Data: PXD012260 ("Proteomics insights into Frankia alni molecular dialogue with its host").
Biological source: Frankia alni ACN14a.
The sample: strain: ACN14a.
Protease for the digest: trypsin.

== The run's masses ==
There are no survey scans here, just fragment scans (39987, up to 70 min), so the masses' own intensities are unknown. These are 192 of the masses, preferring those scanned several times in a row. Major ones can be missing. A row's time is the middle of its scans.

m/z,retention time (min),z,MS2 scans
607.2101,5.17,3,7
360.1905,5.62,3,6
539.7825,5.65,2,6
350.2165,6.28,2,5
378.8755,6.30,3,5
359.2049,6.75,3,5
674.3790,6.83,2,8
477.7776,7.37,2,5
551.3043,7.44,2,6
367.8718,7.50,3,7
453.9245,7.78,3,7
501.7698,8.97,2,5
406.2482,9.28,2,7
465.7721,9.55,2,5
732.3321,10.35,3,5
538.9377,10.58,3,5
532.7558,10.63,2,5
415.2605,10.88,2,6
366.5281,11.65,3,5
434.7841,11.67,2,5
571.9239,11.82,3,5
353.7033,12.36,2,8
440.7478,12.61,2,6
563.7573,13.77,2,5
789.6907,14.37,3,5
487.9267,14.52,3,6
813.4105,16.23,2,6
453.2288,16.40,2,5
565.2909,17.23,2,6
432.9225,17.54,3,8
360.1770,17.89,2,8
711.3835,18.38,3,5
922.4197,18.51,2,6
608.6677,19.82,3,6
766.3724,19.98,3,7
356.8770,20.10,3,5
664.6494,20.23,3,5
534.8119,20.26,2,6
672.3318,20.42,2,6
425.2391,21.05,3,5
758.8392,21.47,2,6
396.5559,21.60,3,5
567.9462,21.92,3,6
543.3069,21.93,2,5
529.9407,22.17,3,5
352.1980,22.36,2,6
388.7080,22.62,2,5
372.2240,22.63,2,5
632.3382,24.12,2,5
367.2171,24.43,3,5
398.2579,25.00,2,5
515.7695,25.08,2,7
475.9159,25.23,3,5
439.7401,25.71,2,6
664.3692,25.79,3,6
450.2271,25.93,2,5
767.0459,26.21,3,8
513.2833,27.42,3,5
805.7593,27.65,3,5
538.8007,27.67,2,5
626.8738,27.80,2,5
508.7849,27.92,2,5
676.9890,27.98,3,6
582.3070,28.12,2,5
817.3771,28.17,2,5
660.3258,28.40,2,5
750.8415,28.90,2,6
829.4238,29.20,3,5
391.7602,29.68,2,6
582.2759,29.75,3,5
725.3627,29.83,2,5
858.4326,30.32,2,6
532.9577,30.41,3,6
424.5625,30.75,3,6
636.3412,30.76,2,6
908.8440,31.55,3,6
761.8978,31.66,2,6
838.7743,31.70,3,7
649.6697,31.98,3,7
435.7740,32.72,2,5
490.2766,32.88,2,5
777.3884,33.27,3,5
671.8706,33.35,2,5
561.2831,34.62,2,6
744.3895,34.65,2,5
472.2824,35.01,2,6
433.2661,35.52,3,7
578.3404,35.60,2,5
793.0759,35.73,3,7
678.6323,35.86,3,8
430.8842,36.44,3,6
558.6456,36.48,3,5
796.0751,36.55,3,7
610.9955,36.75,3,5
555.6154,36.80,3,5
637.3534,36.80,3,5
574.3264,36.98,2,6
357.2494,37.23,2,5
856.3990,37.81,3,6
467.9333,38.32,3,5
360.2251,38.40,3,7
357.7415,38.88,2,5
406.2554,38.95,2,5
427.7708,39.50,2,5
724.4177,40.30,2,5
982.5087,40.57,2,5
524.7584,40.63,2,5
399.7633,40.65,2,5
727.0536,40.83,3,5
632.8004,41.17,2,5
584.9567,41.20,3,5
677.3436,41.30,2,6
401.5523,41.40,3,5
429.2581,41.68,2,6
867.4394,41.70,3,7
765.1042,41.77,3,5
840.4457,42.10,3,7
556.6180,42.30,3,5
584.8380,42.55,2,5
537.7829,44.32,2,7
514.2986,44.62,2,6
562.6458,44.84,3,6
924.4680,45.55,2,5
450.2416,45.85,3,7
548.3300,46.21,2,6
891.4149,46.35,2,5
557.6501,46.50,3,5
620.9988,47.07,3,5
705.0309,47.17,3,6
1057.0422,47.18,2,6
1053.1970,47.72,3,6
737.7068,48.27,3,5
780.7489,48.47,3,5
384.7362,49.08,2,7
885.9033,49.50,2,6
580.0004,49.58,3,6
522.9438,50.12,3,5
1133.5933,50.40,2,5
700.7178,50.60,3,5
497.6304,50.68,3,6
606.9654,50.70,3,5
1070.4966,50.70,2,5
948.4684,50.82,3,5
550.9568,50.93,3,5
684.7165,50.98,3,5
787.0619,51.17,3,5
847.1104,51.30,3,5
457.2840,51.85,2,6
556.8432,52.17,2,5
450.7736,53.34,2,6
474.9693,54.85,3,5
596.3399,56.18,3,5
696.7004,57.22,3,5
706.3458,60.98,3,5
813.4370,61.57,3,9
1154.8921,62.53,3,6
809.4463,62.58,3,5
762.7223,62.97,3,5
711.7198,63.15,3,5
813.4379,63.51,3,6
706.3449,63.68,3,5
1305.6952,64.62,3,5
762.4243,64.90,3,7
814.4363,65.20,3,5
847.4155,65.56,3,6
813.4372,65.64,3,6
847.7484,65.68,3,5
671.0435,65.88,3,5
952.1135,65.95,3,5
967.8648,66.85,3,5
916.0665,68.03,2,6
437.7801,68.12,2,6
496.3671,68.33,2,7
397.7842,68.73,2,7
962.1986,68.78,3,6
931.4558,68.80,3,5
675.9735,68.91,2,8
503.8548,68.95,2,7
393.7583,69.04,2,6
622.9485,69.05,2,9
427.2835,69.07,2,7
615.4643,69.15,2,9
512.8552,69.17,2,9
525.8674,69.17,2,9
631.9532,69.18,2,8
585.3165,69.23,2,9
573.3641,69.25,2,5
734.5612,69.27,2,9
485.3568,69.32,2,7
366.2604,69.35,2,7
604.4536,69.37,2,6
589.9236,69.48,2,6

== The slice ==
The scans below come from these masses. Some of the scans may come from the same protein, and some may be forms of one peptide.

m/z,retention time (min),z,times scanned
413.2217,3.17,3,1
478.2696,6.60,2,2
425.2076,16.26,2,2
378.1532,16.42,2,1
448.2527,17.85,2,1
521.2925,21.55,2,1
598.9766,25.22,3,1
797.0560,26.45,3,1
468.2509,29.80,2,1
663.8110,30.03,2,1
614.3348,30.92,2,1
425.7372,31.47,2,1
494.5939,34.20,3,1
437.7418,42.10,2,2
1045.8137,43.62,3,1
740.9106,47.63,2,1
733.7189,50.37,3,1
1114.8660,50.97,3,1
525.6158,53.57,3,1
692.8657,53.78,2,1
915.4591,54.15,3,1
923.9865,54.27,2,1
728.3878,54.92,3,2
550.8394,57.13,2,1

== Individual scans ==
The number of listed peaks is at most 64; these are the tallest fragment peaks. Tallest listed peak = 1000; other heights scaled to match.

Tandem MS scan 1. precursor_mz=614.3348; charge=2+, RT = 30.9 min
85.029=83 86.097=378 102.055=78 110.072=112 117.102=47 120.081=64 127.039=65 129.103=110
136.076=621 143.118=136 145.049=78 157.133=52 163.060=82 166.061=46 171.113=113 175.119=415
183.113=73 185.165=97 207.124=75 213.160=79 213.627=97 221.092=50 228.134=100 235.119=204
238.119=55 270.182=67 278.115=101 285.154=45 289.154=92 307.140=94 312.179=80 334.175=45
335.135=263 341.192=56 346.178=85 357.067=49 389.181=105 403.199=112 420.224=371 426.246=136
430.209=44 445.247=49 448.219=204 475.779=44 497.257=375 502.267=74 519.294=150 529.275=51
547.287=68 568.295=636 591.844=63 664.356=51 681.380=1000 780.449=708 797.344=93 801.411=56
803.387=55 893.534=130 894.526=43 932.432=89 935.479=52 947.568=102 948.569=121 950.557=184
Peaks accounted for: {"175.12": "y(1) +R", "312.18": "y(2) +H", "497.26": "y(4) +GQ", "568.30": "y(5) +A", "681.38": "y(6) +L", "341.19": "y(6)++", "780.45": "y(7) +V", "893.53": "y(8) +L", "950.56": "y(9) +G", "475.78": "y(9)++", "278.12": "b(3) +GGY", "335.14": "b(4) +G", "448.22": "b(5) +L", "547.29": "b(6) +V", "664.36": "y(6)-NH3", "430.21": "b(5)-H2O", "529.28": "b(6)-H2O", "307.14": "a(4)", "420.22": "a(5)", "519.29": "a(6)", "143.12": "internal GL-CO", "171.11": "internal GL", "185.17": "internal LV-CO", "213.16": "internal LV", "221.09": "internal GY", "270.18": "internal GLV", "334.18": "internal YGL", "86.10": "imm(L/I)", "110.07": "imm(H)", "136.08": "imm(Y)"}
Assignment: GGYGLVLAGQHR [0.99]

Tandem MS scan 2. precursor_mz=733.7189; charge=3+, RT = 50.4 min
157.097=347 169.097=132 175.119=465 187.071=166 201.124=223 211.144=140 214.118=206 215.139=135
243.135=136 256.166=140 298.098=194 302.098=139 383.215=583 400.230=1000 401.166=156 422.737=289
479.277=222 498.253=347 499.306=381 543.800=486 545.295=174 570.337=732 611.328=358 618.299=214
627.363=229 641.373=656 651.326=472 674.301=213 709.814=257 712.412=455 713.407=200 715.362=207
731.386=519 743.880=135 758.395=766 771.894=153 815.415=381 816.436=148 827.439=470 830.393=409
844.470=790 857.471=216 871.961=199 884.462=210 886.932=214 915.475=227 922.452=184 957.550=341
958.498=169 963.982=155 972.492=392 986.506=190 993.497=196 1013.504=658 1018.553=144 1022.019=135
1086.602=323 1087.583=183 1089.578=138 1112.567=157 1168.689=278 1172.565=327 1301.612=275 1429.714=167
Peaks accounted for: {"175.12": "y(1) +R", "383.22": "y(3) +HA", "611.33": "y(5) +LD", "758.40": "y(6) +F", "857.47": "y(7) +V", "986.51": "y(8) +E", "1172.57": "y(10) +GE", "1301.61": "y(11) +E", "1429.71": "y(12) +K", "715.36": "y(12)++", "771.89": "y(13)++ +L", "815.42": "y(14)++ +S", "871.96": "y(15)++ +I", "915.48": "y(16)++ +S", "972.49": "y(17)++ +N", "1022.02": "y(18)++ +V", "157.10": "b(2) +GV", "256.17": "b(3) +V", "963.98": "y(17)-NH3++", "1013.50": "y(18)-NH3++"}
Assignment: GVVNSISLKEGEEVFLDHAR [0.99]
Likely also present: THHELLLIEVGEDAAAVPAGR (3+), giving y(4) 400.23, y(6) 570.34, b(5) 618.30, y(7) 641.37, y(8) 712.41, b(6) 731.39, y(9) 827.44, b(7) 844.47, b(8) 957.55, b(9) 1086.60, y(12) 1112.57

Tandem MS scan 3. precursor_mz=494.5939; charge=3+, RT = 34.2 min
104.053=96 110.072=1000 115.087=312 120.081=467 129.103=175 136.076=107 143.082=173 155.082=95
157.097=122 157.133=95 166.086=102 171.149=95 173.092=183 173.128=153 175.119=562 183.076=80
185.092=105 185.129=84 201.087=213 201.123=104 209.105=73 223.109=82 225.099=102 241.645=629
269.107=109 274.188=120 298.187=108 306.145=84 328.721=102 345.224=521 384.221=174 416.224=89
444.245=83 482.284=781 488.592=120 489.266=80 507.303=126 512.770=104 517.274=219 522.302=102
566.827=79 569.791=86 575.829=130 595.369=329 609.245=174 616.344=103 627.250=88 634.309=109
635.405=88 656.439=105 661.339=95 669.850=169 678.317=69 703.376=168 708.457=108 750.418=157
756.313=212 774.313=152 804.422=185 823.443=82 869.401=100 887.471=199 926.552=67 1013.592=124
Peaks accounted for: {"175.12": "y(1) +R", "274.19": "y(2) +V", "345.22": "y(3) +A", "482.28": "y(4) +H", "241.65": "y(4)++", "595.37": "y(5) +L", "298.19": "y(5)++", "708.46": "y(6) +L", "926.55": "y(8) +AF", "1013.59": "y(9) +S", "507.30": "y(9)++", "575.83": "y(10)++ +H", "384.22": "y(10)+++", "201.09": "b(2) +EA", "627.25": "b(6)", "566.83": "y(10)-H2O++", "183.08": "b(2)-H2O", "609.25": "b(6)-H2O", "756.31": "b(7)-H2O", "869.40": "b(8)-H2O", "173.09": "a(2)", "488.59": "p-H2O+++", "209.11": "internal HA", "225.10": "internal HS", "269.11": "internal MH", "306.15": "internal SAF", "104.05": "imm(M)", "110.07": "imm(H)", "120.08": "imm(F)"}
Assignment: EAMHSAFLLHAVR [0.99]

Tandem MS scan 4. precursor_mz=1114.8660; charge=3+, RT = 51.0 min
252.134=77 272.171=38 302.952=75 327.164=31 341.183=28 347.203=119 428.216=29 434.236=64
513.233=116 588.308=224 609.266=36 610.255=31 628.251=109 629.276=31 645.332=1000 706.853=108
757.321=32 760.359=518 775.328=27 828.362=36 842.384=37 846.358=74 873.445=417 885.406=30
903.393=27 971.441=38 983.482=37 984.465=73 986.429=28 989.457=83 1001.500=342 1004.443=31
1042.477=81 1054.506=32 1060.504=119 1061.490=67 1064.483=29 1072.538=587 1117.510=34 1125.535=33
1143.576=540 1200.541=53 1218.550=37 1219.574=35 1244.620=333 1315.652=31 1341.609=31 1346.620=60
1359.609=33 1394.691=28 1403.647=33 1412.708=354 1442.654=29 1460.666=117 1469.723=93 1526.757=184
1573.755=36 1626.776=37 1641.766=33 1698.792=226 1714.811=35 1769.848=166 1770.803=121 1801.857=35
Peaks accounted for: {"347.20": "y(3) +TAR", "434.24": "y(4) +S", "588.31": "y(6) +PG", "645.33": "y(7) +G", "760.36": "y(8) +D", "873.45": "y(9) +L", "1001.50": "y(10) +Q", "1072.54": "y(11) +A", "1143.58": "y(12) +A", "1244.62": "y(13) +T", "1315.65": "y(14) +A", "1412.71": "y(15) +P", "706.85": "y(15)++", "1469.72": "y(16) +G", "1526.76": "y(17) +G", "1641.77": "y(18) +D", "1698.79": "y(19) +G", "1769.85": "y(20) +A", "842.38": "b(9)", "989.46": "b(10) +F", "1060.50": "b(11) +A", "1117.51": "b(12) +G", "1218.55": "b(13) +T", "1346.62": "b(15) +GA", "1403.65": "b(16) +G", "1460.67": "b(17) +G", "1573.76": "b(18) +I", "428.22": "y(9)-H2O++", "983.48": "y(10)-H2O", "984.47": "y(10)-NH3", "1394.69": "y(15)-H2O", "1054.51": "y(25)-NH3++", "971.44": "b(10)-H2O", "1042.48": "b(11)-H2O", "1200.54": "b(13)-H2O", "1442.65": "b(17)-H2O", "1626.78": "b(19)-H2O", "327.16": "internal PTGA", "341.18": "internal PATA", "513.23": "internal PTGAAD"}
Assignment: ITPTGAADDFAGTGAGGIAGDGGPATAAQLDGPGSTAR [0.99]

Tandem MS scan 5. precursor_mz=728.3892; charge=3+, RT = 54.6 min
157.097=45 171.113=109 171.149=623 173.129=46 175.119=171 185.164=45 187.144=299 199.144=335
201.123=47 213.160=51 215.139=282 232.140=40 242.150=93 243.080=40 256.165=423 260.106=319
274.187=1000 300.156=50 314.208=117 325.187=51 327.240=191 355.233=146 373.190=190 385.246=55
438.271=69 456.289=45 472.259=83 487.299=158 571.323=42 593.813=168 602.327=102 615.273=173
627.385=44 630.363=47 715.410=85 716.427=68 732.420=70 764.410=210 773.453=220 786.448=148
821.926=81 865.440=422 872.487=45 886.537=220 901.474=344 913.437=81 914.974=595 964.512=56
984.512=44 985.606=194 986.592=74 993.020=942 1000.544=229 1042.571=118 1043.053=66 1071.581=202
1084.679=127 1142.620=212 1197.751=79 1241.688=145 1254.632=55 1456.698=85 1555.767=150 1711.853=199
Peaks accounted for: {"175.12": "y(1) +R", "274.19": "y(2) +V", "630.36": "y(5) +QLD", "593.81": "y(10)++", "764.41": "y(13)++ +LLD", "821.93": "y(14)++ +D", "865.44": "y(15)++ +S", "914.97": "y(16)++ +V", "964.51": "y(17)++ +V", "993.02": "y(18)++ +G", "199.14": "b(2) +VV", "256.17": "b(3) +G", "355.23": "b(4) +V", "1711.85": "y(15)-H2O", "984.51": "y(18)-NH3++", "171.15": "a(2)", "327.24": "a(4)", "157.10": "internal VG", "242.15": "internal QL", "300.16": "internal LDA"}
Assignment: VVGVVSDLLDAERAEQLDVR [0.90]
Likely also present: TIVAAVDAIDAGIAR (2+), giving b(2) 215.14, b(3) 314.21, b(4) 385.25, y(5) 487.30, y(6) 602.33, y(7) 715.41, y(8) 786.45, y(9) 901.47, y(10) 1000.54, y(11) 1071.58, y(12) 1142.62, y(13) 1241.69

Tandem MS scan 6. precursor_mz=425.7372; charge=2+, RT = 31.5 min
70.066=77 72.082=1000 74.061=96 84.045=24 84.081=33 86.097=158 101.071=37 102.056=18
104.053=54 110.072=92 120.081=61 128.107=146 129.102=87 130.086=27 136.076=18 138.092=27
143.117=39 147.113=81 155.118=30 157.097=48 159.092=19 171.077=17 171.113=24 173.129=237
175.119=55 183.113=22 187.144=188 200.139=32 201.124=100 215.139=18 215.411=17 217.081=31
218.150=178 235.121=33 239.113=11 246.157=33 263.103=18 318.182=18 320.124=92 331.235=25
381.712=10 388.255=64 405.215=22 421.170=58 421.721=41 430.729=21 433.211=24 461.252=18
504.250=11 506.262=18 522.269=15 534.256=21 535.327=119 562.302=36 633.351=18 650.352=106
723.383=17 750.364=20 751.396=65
Peaks accounted for: {"147.11": "y(1) +K", "218.15": "y(2) +A", "331.24": "y(3) +I", "388.26": "y(4) +G", "535.33": "y(5) +F", "650.35": "y(6) +D", "751.40": "y(7) +T", "201.12": "b(2) +VT", "129.10": "y(1)-H2O", "130.09": "y(1)-NH3", "200.14": "y(2)-H2O", "183.11": "b(2)-H2O", "173.13": "a(2)", "143.12": "internal GI-CO", "171.11": "internal GI", "217.08": "internal TD", "263.10": "internal DF", "318.18": "internal FGI", "320.12": "internal DFG", "421.17": "internal TDFG", "433.21": "internal DFGI", "72.08": "imm(V)", "74.06": "imm(T)", "84.08": "imm(K-NH3)", "86.10": "imm(L/I)", "120.08": "imm(F)"}
Assignment: VTDFGIAK [0.99]

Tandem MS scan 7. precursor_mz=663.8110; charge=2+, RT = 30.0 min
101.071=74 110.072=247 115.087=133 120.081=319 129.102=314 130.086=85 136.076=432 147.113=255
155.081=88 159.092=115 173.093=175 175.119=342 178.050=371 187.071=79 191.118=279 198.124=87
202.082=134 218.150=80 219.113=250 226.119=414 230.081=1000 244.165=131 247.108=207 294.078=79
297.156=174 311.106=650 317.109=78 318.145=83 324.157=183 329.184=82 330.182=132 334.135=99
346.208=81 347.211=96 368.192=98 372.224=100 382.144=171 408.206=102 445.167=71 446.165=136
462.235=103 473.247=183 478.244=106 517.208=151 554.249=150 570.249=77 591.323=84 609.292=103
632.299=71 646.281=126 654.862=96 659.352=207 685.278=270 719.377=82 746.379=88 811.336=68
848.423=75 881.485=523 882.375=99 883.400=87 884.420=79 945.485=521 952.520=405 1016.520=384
Peaks accounted for: {"175.12": "y(1) +R", "478.24": "y(4) +M(ox)GV", "591.32": "y(5) +I", "848.42": "y(7) +EQ", "945.49": "y(8) +P", "473.25": "y(8)++", "1016.52": "y(9) +A", "311.11": "b(2) +YM(ox)", "382.14": "b(3) +A", "881.49": "y(8)-CH4SO", "952.52": "y(9)-CH4SO", "247.11": "b(2)-CH4SO", "318.15": "b(3)-CH4SO", "101.07": "imm(Q)", "136.08": "imm(Y)"}
Assignment: YM(ox)APEQIM(ox)GVR [0.99]

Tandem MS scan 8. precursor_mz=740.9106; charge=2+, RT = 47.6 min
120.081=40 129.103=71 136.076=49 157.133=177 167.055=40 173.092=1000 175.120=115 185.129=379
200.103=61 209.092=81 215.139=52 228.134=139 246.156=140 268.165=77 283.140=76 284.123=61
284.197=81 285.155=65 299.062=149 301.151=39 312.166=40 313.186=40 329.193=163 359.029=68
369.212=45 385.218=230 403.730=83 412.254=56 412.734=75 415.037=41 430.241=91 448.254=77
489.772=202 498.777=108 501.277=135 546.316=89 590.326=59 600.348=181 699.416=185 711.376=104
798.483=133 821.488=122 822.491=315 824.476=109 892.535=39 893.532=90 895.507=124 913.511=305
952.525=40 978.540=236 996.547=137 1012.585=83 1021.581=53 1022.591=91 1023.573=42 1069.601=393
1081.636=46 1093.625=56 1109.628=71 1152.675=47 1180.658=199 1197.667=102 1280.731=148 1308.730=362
Peaks accounted for: {"173.09": "y(2) +PG", "301.15": "y(3) +Q", "385.22": "b(3) +RID", "711.38": "b(7)", "412.73": "b(8)++ +I", "895.51": "b(9) +A", "448.25": "b(9)++", "996.55": "b(10) +T", "498.78": "b(10)++", "1109.63": "b(11) +I", "1180.66": "b(12) +A", "1308.73": "b(13) +Q", "283.14": "y(3)-H2O", "284.12": "y(3)-NH3", "403.73": "b(8)-H2O++", "978.54": "b(10)-H2O", "489.77": "b(10)-H2O++", "546.32": "b(11)-H2O++", "1081.64": "a(11)", "1152.68": "a(12)", "1280.73": "a(13)", "313.19": "internal IAQ"}
Assignment: RIDPAGTIATIAQPG [0.99]

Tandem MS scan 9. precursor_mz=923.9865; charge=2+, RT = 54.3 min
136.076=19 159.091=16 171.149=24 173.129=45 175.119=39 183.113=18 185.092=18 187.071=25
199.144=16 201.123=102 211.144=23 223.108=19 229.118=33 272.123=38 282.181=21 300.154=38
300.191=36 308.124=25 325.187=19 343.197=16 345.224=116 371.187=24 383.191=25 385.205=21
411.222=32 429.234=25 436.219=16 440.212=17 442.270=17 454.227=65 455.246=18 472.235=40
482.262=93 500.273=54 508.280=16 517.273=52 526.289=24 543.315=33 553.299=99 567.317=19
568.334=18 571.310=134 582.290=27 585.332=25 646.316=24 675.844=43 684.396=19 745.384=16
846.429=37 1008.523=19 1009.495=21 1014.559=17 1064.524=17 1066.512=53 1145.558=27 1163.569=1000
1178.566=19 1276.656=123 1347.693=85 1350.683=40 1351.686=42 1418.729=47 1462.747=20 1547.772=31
Peaks accounted for: {"175.12": "y(1) +R", "345.22": "y(3) +LG", "517.27": "y(5) +GD", "646.32": "y(6) +E", "745.38": "y(7) +V", "846.43": "y(8) +T", "1009.50": "y(9) +Y", "1066.51": "y(10) +G", "1163.57": "y(11) +P", "582.29": "y(11)++", "1276.66": "y(12) +L", "1347.69": "y(13) +A", "1418.73": "y(14) +A", "1547.77": "y(15) +E", "201.12": "b(2) +SL", "300.19": "b(3) +V", "429.23": "b(4) +E", "500.27": "b(5) +A", "571.31": "b(6) +A", "684.40": "b(7) +L", "1145.56": "y(11)-H2O", "183.11": "b(2)-H2O", "282.18": "b(3)-H2O", "411.22": "b(4)-H2O", "482.26": "b(5)-H2O", "553.30": "b(6)-H2O", "173.13": "a(2)", "543.32": "a(6)", "187.07": "internal EG", "211.14": "internal LP", "229.12": "internal VE", "272.12": "internal EAA", "300.15": "internal VEA", "136.08": "imm(Y)"}
Assignment: SLVEAALPGYTVEGDLGR [0.90]

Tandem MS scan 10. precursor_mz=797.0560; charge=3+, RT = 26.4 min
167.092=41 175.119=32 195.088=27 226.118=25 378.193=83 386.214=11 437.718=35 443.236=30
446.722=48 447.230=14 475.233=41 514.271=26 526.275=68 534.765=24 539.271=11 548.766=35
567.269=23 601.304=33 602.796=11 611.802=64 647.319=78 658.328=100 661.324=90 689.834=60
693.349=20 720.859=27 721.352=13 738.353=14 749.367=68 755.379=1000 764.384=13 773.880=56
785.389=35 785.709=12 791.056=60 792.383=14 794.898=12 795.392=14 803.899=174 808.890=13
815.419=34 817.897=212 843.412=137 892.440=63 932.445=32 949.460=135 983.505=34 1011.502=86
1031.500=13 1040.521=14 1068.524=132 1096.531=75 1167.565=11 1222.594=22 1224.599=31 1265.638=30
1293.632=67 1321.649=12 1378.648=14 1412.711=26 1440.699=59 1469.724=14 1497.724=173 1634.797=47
Peaks accounted for: {"175.12": "y(1) +R", "386.21": "y(4) +GPG", "443.24": "y(5) +G", "514.27": "y(6) +A", "601.30": "y(7) +S", "658.33": "y(8) +G", "755.38": "y(9) +P", "378.19": "y(9)++", "892.44": "y(10) +H", "446.72": "y(10)++", "949.46": "y(11) +G", "475.23": "y(11)++", "1096.53": "y(12) +F", "548.77": "y(12)++", "1167.57": "y(13) +A", "1224.60": "y(14) +G", "1321.65": "y(15) +P", "661.32": "y(15)++", "1378.65": "y(16) +G", "689.83": "y(16)++", "773.88": "y(18)++ +PA", "932.45": "y(21)++ +PGY", "526.28": "b(6)", "843.41": "b(9) +PGY", "1011.50": "b(11) +PA", "1068.52": "b(12) +G", "534.77": "b(12)++", "1222.59": "b(14) +PG", "611.80": "b(14)++", "1293.63": "b(15) +A", "647.32": "b(15)++", "1440.70": "b(16) +F", "720.86": "b(16)++", "1497.72": "b(17) +G", "749.37": "b(17)++", "1634.80": "b(18) +H", "817.90": "b(18)++", "738.35": "y(9)-NH3", "437.72": "y(10)-H2O++", "602.80": "b(14)-H2O++", "808.89": "b(18)-H2O++", "815.42": "a(9)", "983.51": "a(11)", "1040.52": "a(12)", "1265.64": "a(15)", "1412.71": "a(16)", "1469.72": "a(17)", "791.06": "p-H2O+++", "167.09": "internal GH-CO", "195.09": "internal GH", "226.12": "internal GPA", "567.27": "internal PGAFGH"}
Assignment: GSGPARPGYPAGPGAFGHPGSAGGPGR [0.99]

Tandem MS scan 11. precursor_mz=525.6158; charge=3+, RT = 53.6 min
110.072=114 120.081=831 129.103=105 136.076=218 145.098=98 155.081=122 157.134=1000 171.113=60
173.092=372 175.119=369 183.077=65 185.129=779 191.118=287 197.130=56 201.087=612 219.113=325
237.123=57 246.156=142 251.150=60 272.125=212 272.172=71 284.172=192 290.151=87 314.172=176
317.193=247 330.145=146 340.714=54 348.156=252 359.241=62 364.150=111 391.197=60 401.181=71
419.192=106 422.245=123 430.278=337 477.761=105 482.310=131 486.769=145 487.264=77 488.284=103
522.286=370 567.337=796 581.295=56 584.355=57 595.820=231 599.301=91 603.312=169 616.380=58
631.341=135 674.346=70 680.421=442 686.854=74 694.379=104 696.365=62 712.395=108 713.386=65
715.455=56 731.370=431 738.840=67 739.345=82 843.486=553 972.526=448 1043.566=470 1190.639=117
Peaks accounted for: {"175.12": "y(1) +R", "246.16": "y(2) +A", "317.19": "y(3) +A", "430.28": "y(4) +L", "567.34": "y(5) +H", "284.17": "y(5)++", "680.42": "y(6) +I", "340.71": "y(6)++", "843.49": "y(7) +Y", "422.25": "y(7)++", "972.53": "y(8) +E", "486.77": "y(8)++", "1043.57": "y(9) +A", "522.29": "y(9)++", "1190.64": "y(10) +F", "595.82": "y(10)++", "631.34": "y(11)++ +A", "185.13": "b(2) +LA", "314.17": "b(3) +E", "603.31": "b(6) +AFA", "477.76": "y(8)-H2O++", "686.85": "y(12)-H2O++", "157.13": "a(2)", "173.09": "internal AE-CO", "183.08": "internal AE-H2O", "191.12": "internal AF-CO", "201.09": "internal AE", "219.11": "internal AF", "251.15": "internal IH", "272.13": "internal AEA", "290.15": "internal AFA", "330.15": "internal EAF-H2O", "348.16": "internal EAF", "364.15": "internal AEY", "419.19": "internal AEAF", "110.07": "imm(H)", "120.08": "imm(F)", "136.08": "imm(Y)"}
Assignment: LAEAFAEYIHLAAR [0.99]

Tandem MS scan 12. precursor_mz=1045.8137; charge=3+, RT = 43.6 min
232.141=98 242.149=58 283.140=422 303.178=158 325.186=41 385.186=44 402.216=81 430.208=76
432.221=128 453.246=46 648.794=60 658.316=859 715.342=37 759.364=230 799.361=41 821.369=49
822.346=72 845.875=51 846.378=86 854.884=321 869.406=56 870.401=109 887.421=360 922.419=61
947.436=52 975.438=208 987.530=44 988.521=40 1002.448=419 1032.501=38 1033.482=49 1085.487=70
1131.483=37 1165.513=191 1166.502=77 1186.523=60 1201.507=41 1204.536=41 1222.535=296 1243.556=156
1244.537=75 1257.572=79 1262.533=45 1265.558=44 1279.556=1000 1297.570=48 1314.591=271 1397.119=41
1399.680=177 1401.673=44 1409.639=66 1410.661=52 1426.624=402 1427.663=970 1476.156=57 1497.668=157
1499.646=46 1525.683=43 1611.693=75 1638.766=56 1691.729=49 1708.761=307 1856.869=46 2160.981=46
Peaks accounted for: {"232.14": "y(2) +GR", "303.18": "y(3) +A", "432.22": "y(4) +E", "658.32": "y(6) +PE", "759.36": "y(7) +T", "887.42": "y(8) +Q", "1002.45": "y(9) +D", "1165.51": "y(10) +Y", "1222.54": "y(11) +G", "1279.56": "y(12) +G", "1426.62": "y(13) +F", "1497.67": "y(14) +A", "1611.69": "y(15) +N", "1708.76": "y(16) +P", "854.88": "y(16)++", "2160.98": "y(21)", "1397.12": "y(26)++", "1476.16": "y(28)++ +GT", "242.15": "b(3) +IAG", "975.44": "b(9)", "1186.52": "b(11) +PN", "1257.57": "b(12) +A", "1314.59": "b(13) +G", "1427.66": "b(14) +L", "1638.77": "b(16) +PN", "1856.87": "b(18) +AF", "869.41": "y(8)-H2O", "870.40": "y(8)-NH3", "1204.54": "y(11)-H2O", "1262.53": "y(12)-NH3", "1691.73": "y(16)-NH3", "845.88": "y(16)-H2O++", "846.38": "y(16)-NH3++", "325.19": "b(4)-H2O", "1297.57": "b(13)-NH3", "648.79": "b(13)-H2O++", "1410.66": "b(14)-NH3", "947.44": "a(9)", "1399.68": "a(14)", "283.14": "internal PNA", "430.21": "internal PNAF", "453.25": "internal PNAGL"}
Assignment: IAGTYTAC(cam)HPNAGLPNAFGGYDQTPEEAGR [0.99]

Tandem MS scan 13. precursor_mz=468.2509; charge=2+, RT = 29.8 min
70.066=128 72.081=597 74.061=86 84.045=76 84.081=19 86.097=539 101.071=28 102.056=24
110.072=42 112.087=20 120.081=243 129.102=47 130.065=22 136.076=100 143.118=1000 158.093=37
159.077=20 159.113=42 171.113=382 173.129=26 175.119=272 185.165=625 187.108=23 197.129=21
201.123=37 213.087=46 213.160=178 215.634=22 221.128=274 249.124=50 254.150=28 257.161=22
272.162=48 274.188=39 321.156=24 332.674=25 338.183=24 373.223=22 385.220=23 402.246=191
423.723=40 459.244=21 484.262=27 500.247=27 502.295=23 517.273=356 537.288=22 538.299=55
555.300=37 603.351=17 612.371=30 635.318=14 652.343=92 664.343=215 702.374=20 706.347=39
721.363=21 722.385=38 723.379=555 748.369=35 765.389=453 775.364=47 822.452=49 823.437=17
Peaks accounted for: {"175.12": "y(1) +R", "274.19": "y(2) +V", "402.25": "y(3) +Q", "517.27": "y(4) +D", "664.34": "y(5) +F", "332.67": "y(5)++", "765.39": "y(6) +T", "171.11": "b(2) +AV", "272.16": "b(3) +T", "158.09": "y(1)-NH3", "257.16": "y(2)-NH3", "385.22": "y(3)-NH3", "500.25": "y(4)-NH3", "748.37": "y(6)-NH3", "423.72": "y(7)-H2O++", "254.15": "b(3)-H2O", "143.12": "a(2)", "459.24": "p-H2O++", "173.13": "internal VT-CO", "201.12": "internal VT", "221.13": "internal TF-CO", "249.12": "internal TF", "72.08": "imm(V)", "74.06": "imm(T)", "84.05": "imm(Q-NH3)", "101.07": "imm(Q)", "112.09": "imm(R-NH3)", "120.08": "imm(F)"}
Assignment: AVTFDQVR [0.99]

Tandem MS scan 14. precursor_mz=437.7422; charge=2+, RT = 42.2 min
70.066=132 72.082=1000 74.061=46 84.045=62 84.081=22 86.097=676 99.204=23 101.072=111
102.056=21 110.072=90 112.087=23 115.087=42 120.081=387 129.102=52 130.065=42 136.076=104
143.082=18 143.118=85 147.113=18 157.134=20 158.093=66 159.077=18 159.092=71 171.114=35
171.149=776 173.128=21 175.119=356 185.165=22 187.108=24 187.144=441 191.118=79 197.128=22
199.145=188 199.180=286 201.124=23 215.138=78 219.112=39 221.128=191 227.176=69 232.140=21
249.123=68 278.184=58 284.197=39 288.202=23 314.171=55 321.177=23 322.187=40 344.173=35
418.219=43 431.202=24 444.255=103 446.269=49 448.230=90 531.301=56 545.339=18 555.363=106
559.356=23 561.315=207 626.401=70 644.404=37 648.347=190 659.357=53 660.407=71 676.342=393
Peaks accounted for: {"175.12": "y(1) +R", "448.23": "y(3) +SW", "561.32": "y(4) +L", "676.34": "y(5) +D", "199.15": "b(2) +VV", "314.17": "b(3) +D", "158.09": "y(1)-NH3", "344.17": "y(2)-NH3", "431.20": "y(3)-NH3", "171.15": "a(2)", "173.13": "internal LS-CO", "201.12": "internal LS", "72.08": "imm(V)", "86.10": "imm(L/I)", "112.09": "imm(R-NH3)", "159.09": "imm(W)"}
Assignment: VVDLSWR [0.98]

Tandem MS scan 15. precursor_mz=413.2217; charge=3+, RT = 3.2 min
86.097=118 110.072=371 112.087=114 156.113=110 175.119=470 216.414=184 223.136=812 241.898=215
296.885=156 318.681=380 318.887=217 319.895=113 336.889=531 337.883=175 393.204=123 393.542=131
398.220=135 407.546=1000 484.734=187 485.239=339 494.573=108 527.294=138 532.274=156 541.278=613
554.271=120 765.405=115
Peaks accounted for: {"175.12": "y(1) +R", "223.14": "y(3)++ +NR", "484.73": "y(7)++", "527.29": "b(4)", "532.27": "b(8)++", "554.27": "y(8)-NH3++", "407.55": "p-NH3+++", "86.10": "imm(L/I)", "110.07": "imm(H)", "112.09": "imm(R-NH3)"}
Assignment: LREQHENRR [0.60]

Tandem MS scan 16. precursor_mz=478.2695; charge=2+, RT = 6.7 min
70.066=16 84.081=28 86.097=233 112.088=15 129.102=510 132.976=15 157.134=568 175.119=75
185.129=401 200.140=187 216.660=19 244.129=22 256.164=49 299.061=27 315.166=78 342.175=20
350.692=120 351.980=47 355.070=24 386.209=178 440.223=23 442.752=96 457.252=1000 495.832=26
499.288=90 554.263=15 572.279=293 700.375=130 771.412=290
Peaks accounted for: {"175.12": "y(1) +R", "457.25": "y(4) +PNA", "572.28": "y(5) +D", "700.38": "y(6) +K", "350.69": "y(6)++", "771.41": "y(7) +A", "386.21": "y(7)++", "442.75": "y(8)++ +L", "185.13": "b(2) +AL", "256.16": "b(3) +A", "499.29": "b(5) +KD", "440.22": "y(4)-NH3", "554.26": "y(5)-H2O", "342.18": "y(6)-NH3++", "157.13": "a(2)", "200.14": "internal AK", "244.13": "internal KD", "315.17": "internal AKD", "70.07": "imm(P)", "84.08": "imm(K-NH3)", "86.10": "imm(L/I)", "112.09": "imm(R-NH3)"}
Assignment: ALAKDPNAR [0.95]

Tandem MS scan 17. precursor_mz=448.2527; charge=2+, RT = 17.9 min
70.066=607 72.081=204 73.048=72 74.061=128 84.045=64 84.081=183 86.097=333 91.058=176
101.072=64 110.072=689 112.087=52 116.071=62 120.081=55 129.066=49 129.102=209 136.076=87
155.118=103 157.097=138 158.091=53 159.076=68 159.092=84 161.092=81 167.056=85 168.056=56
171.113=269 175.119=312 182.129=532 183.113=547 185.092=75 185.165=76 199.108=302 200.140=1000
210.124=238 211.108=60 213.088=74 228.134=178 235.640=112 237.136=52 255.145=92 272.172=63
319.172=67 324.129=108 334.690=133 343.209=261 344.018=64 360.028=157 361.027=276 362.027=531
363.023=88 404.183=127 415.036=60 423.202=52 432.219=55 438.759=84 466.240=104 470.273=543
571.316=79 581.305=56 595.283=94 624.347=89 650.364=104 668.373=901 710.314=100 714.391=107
Peaks accounted for: {"175.12": "y(1) +R", "272.17": "y(2) +P", "470.27": "y(4) +PT", "235.64": "y(4)++", "571.32": "y(5) +T", "668.37": "y(6) +P", "334.69": "y(6)++", "228.13": "b(2) +QV", "158.09": "y(1)-NH3", "255.15": "y(2)-NH3", "650.36": "y(6)-H2O", "210.12": "b(2)-H2O", "211.11": "b(2)-NH3", "101.07": "a(1)", "200.14": "a(2)", "171.11": "internal PT-CO", "199.11": "internal PT", "70.07": "imm(P)", "72.08": "imm(V)", "74.06": "imm(T)", "84.05": "imm(Q-NH3)", "112.09": "imm(R-NH3)"}
Assignment: QVPTPTPR [0.99]
Likely also present: SPDEFSGR (2+), giving b(2) 185.09, y(3) 319.17, y(4) 466.24, y(5) 595.28, y(6) 710.31

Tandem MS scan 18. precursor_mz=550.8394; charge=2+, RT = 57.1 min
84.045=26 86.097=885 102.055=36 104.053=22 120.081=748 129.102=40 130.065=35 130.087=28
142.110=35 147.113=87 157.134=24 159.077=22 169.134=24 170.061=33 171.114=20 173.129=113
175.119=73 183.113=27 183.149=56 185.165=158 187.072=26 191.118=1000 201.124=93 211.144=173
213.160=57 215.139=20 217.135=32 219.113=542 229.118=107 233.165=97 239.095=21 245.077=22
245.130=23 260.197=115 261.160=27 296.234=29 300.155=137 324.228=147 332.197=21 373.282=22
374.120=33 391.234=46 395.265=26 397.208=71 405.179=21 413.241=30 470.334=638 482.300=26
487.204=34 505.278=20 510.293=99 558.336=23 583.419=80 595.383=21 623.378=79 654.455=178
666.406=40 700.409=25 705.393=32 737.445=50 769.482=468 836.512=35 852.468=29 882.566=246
Peaks accounted for: {"147.11": "y(1) +K", "260.20": "y(2) +I", "373.28": "y(3) +L", "470.33": "y(4) +P", "583.42": "y(5) +L", "654.46": "y(6) +A", "769.48": "y(7) +D", "882.57": "y(8) +I", "219.11": "b(2) +AF", "332.20": "b(3) +I", "129.10": "y(1)-H2O", "130.09": "y(1)-NH3", "191.12": "a(2)", "159.08": "internal DA-CO", "183.15": "internal LP-CO", "187.07": "internal DA", "201.12": "internal ID-CO", "211.14": "internal LP", "229.12": "internal ID", "233.17": "internal FI-CO", "261.16": "internal FI", "300.16": "internal IDA", "324.23": "internal LPL", "395.27": "internal ALPL", "397.21": "internal DALP", "413.24": "internal IDAL", "86.10": "imm(L/I)", "120.08": "imm(F)"}
Assignment: AFIDALPLIK [0.99]

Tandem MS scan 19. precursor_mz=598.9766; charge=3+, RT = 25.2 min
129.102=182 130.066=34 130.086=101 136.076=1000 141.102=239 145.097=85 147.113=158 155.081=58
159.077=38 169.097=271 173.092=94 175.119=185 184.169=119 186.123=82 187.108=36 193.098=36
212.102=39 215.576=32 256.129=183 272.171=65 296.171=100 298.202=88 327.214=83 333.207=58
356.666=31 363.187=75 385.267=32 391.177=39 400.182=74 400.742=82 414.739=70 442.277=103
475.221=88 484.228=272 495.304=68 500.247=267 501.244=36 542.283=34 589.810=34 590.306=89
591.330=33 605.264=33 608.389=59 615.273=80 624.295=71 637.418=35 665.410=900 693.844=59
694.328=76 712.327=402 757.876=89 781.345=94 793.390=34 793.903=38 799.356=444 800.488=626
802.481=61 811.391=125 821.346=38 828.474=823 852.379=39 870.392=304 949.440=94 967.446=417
Peaks accounted for: {"147.11": "y(1) +K", "363.19": "y(3) +SE", "500.25": "y(4) +H", "615.27": "y(5) +D", "712.33": "y(6) +P", "356.67": "y(6)++", "799.36": "y(7) +S", "400.18": "y(7)++", "870.39": "y(8) +A", "967.45": "y(9) +P", "484.23": "y(9)++", "327.21": "b(3) +GIR", "495.30": "b(5) +PA", "608.39": "b(6) +L", "665.41": "b(7) +G", "333.21": "b(7)++", "828.47": "b(8) +Y", "414.74": "b(8)++", "129.10": "y(1)-H2O", "130.09": "y(1)-NH3", "130.07": "y(2)-NH3++", "173.09": "y(3)-H2O++", "781.35": "y(7)-H2O", "391.18": "y(7)-H2O++", "852.38": "y(8)-H2O", "949.44": "y(9)-H2O", "475.22": "y(9)-H2O++", "637.42": "a(7)", "141.10": "internal PA-CO", "159.08": "internal AS", "169.10": "internal PA", "256.13": "internal PAS", "605.26": "internal PASPDH", "136.08": "imm(Y)"}
Assignment: GIRPALGYPASPDHSEK [0.99]

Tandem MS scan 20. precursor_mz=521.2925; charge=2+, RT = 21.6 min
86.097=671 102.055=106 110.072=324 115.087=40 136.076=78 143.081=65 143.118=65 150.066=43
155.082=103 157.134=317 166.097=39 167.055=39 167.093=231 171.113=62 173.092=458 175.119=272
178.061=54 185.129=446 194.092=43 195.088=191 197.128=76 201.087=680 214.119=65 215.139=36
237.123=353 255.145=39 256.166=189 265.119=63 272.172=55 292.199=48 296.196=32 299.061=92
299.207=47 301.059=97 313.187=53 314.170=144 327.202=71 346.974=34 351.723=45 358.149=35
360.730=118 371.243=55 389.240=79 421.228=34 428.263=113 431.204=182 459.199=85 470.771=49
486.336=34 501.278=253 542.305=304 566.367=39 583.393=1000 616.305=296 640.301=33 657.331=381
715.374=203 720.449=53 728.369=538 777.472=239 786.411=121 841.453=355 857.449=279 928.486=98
Peaks accounted for: {"175.12": "y(1) +R", "272.17": "y(2) +P", "501.28": "y(5) +GTA", "616.31": "y(6) +D", "715.37": "y(7) +V", "786.41": "y(8) +A", "857.45": "y(9) +A", "928.49": "y(10) +A", "185.13": "b(2) +IA", "256.17": "b(3) +A", "327.20": "b(4) +A", "255.15": "y(2)-NH3", "157.13": "a(2)", "299.21": "a(4)", "214.12": "internal AAA", "313.19": "internal AAAV", "86.10": "imm(L/I)"}
Assignment: IAAAVDGTAPR [0.90]

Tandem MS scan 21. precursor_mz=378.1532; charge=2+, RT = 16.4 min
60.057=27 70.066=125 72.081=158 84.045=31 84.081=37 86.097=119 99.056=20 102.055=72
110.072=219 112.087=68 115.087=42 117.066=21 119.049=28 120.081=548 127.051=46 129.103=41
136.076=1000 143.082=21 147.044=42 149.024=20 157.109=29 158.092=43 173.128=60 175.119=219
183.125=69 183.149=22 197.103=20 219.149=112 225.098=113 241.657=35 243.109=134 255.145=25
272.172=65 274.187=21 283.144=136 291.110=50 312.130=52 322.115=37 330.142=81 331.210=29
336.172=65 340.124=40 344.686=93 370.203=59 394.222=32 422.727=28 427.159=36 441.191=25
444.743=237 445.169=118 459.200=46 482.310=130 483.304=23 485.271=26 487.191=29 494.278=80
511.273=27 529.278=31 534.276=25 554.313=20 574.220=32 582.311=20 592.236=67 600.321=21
Peaks accounted for: none
Assignment: unidentified

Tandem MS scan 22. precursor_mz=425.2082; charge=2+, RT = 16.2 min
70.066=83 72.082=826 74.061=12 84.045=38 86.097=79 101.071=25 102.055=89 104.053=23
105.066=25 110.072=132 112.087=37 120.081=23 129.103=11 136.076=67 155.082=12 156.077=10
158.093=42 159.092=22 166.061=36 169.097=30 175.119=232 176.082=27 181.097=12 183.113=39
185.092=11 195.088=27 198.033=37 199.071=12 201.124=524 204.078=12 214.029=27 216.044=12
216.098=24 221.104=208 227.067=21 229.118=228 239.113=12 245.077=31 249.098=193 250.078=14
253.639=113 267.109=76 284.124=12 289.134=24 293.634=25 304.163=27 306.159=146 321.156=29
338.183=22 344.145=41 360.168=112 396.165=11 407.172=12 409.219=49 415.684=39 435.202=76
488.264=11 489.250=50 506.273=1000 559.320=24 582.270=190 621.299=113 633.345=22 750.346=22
Peaks accounted for: {"175.12": "y(1) +R", "338.18": "y(2) +Y", "409.22": "y(3) +A", "506.27": "y(4) +P", "253.64": "y(4)++", "621.30": "y(5) +D", "750.35": "y(6) +E", "229.12": "b(2) +VE", "344.15": "b(3) +D", "158.09": "y(1)-NH3", "321.16": "y(2)-NH3", "488.26": "y(4)-H2O", "489.25": "y(4)-NH3", "201.12": "a(2)", "169.10": "internal PA", "227.07": "internal ED-H2O", "245.08": "internal ED", "284.12": "internal DPA", "70.07": "imm(P)", "72.08": "imm(V)", "84.05": "imm(E-H2O)", "102.06": "imm(E)", "112.09": "imm(R-NH3)", "136.08": "imm(Y)"}
Assignment: VEDPAYR [0.99]

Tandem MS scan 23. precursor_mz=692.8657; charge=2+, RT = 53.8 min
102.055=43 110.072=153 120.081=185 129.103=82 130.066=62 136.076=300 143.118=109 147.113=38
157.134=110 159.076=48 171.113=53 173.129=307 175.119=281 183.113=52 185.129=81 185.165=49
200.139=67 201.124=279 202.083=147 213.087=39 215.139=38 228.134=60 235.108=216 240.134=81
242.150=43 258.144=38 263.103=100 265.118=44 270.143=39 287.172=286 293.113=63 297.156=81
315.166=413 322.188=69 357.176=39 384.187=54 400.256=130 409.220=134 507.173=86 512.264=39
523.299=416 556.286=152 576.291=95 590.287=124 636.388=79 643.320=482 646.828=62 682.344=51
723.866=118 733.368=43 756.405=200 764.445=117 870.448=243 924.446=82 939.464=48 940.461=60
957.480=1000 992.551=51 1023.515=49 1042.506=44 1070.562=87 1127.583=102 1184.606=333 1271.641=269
Peaks accounted for: {"175.12": "y(1) +R", "322.19": "y(2) +F", "409.22": "y(3) +S", "556.29": "y(4) +F", "643.32": "y(5) +S", "756.41": "y(6) +L", "870.45": "y(7) +N", "957.48": "y(8) +S", "1070.56": "y(9) +I", "1127.58": "y(10) +G", "1184.61": "y(11) +G", "1271.64": "y(12) +S", "201.12": "b(2) +IS", "258.14": "b(3) +G", "315.17": "b(4) +G", "939.46": "y(8)-H2O", "940.46": "y(8)-NH3", "183.11": "b(2)-H2O", "240.13": "b(3)-H2O", "297.16": "b(4)-H2O", "173.13": "a(2)", "287.17": "a(4)", "143.12": "internal GI-CO", "171.11": "internal GI", "200.14": "internal NL-CO", "202.08": "internal SN", "228.13": "internal NL", "235.11": "internal SF", "120.08": "imm(F)"}
Assignment: ISGGISNLSFSFR [0.99]

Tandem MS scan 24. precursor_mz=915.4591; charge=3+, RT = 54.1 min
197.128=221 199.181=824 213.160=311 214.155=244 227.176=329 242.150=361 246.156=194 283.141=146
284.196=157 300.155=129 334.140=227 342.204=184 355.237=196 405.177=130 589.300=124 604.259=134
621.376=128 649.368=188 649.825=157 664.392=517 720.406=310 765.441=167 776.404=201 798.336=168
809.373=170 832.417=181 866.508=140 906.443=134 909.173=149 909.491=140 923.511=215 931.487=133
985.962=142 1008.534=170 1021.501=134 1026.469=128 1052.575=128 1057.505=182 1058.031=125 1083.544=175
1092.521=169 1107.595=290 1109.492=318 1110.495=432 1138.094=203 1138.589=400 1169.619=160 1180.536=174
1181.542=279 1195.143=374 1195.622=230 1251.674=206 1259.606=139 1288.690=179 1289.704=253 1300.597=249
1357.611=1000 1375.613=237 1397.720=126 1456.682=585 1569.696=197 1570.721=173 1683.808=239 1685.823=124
Peaks accounted for: {"246.16": "y(2) +AR", "664.39": "y(6)", "765.44": "y(7) +T", "923.51": "y(9) +GT", "1083.54": "y(10) +C(cam)", "1300.60": "y(12) +GC(cam)", "1357.61": "y(13) +G", "1456.68": "y(14) +V", "1683.81": "y(16) +NI", "985.96": "y(19)++ +GMV", "1021.50": "y(20)++ +A", "1092.52": "y(22)++ +AA", "227.18": "b(2) +LI", "284.20": "b(3) +G", "199.18": "a(2)", "300.16": "internal IGE", "334.14": "internal GEF", "405.18": "internal GEFA"}
Assignment: LIGEFAAAGMVNIVGGC(cam)C(cam)GTTPAHIAR as its M+1 isotope [0.99]

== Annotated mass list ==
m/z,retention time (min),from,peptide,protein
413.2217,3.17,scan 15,LREQHENRR (uncertain),"metH, if the peptide is right"
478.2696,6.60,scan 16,ALAKDPNAR,non-specific serine/threonine protein kinase (Q0RUK5)
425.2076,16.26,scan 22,VEDPAYR,metH
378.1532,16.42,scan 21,no label,-
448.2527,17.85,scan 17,QVPTPTPR,metH
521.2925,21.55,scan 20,IAAAVDGTAPR,metH
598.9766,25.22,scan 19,GIRPALGYPASPDHSEK,metH
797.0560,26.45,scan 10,GSGPARPGYPAGPGAFGHPGSAGGPGR,non-specific serine/threonine protein kinase (Q0RUK5)
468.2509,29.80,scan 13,AVTFDQVR,metH
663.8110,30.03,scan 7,YM(ox)APEQIM(ox)GVR,non-specific serine/threonine protein kinase (Q0RUK5)
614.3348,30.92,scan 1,GGYGLVLAGQHR,non-specific serine/threonine protein kinase (Q0RUK5)
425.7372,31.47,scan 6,VTDFGIAK,non-specific serine/threonine protein kinase (Q0RUK5)
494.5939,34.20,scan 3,EAMHSAFLLHAVR,metH
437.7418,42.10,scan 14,VVDLSWR,metH
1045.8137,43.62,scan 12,IAGTYTAC(cam)HPNAGLPNAFGGYDQTPEEAGR,metH
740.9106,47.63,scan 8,RIDPAGTIATIAQPG,non-specific serine/threonine protein kinase (Q0RUK5)
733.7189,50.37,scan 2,GVVNSISLKEGEEVFLDHAR,metH
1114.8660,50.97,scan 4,ITPTGAADDFAGTGAGGIAGDGGPATAAQLDGPGSTAR,non-specific serine/threonine protein kinase (Q0RUK5)
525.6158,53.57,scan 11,LAEAFAEYIHLAAR,metH
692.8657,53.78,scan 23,ISGGISNLSFSFR,metH
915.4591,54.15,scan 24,LIGEFAAAGMVNIVGGC(cam)C(cam)GTTPAHIAR as its M+1 isotope,metH
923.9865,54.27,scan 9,SLVEAALPGYTVEGDLGR,non-specific serine/threonine protein kinase (Q0RUK5)
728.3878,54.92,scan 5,VVGVVSDLLDAERAEQLDVR,metH
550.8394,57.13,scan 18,AFIDALPLIK,metH

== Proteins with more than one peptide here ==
- Scans 1, 4, 6, 7, 8, 9, 10 and 16: 8 peptides of non-specific serine/threonine protein kinase (FRAAL0051, Q0RUK5). These scans cover residues 6-35, 152-159, 177-187, 246-254, 319-345, 606-643 and 885-899 of its 899 residues.
- Scans 2, 3, 5, 11, 12, 13, 14, 17, 18, 19, 20, 22, 23 and 24: 14 peptides of Methionine synthase (metH, Q0RU92). These scans cover residues 125-139, 239-314, 427-446, 516-525, 533-545, 552-564, 621-627, 848-867, 1071-1084 and 1106-1122 of its 1200 residues. Scan 15 may belong here too.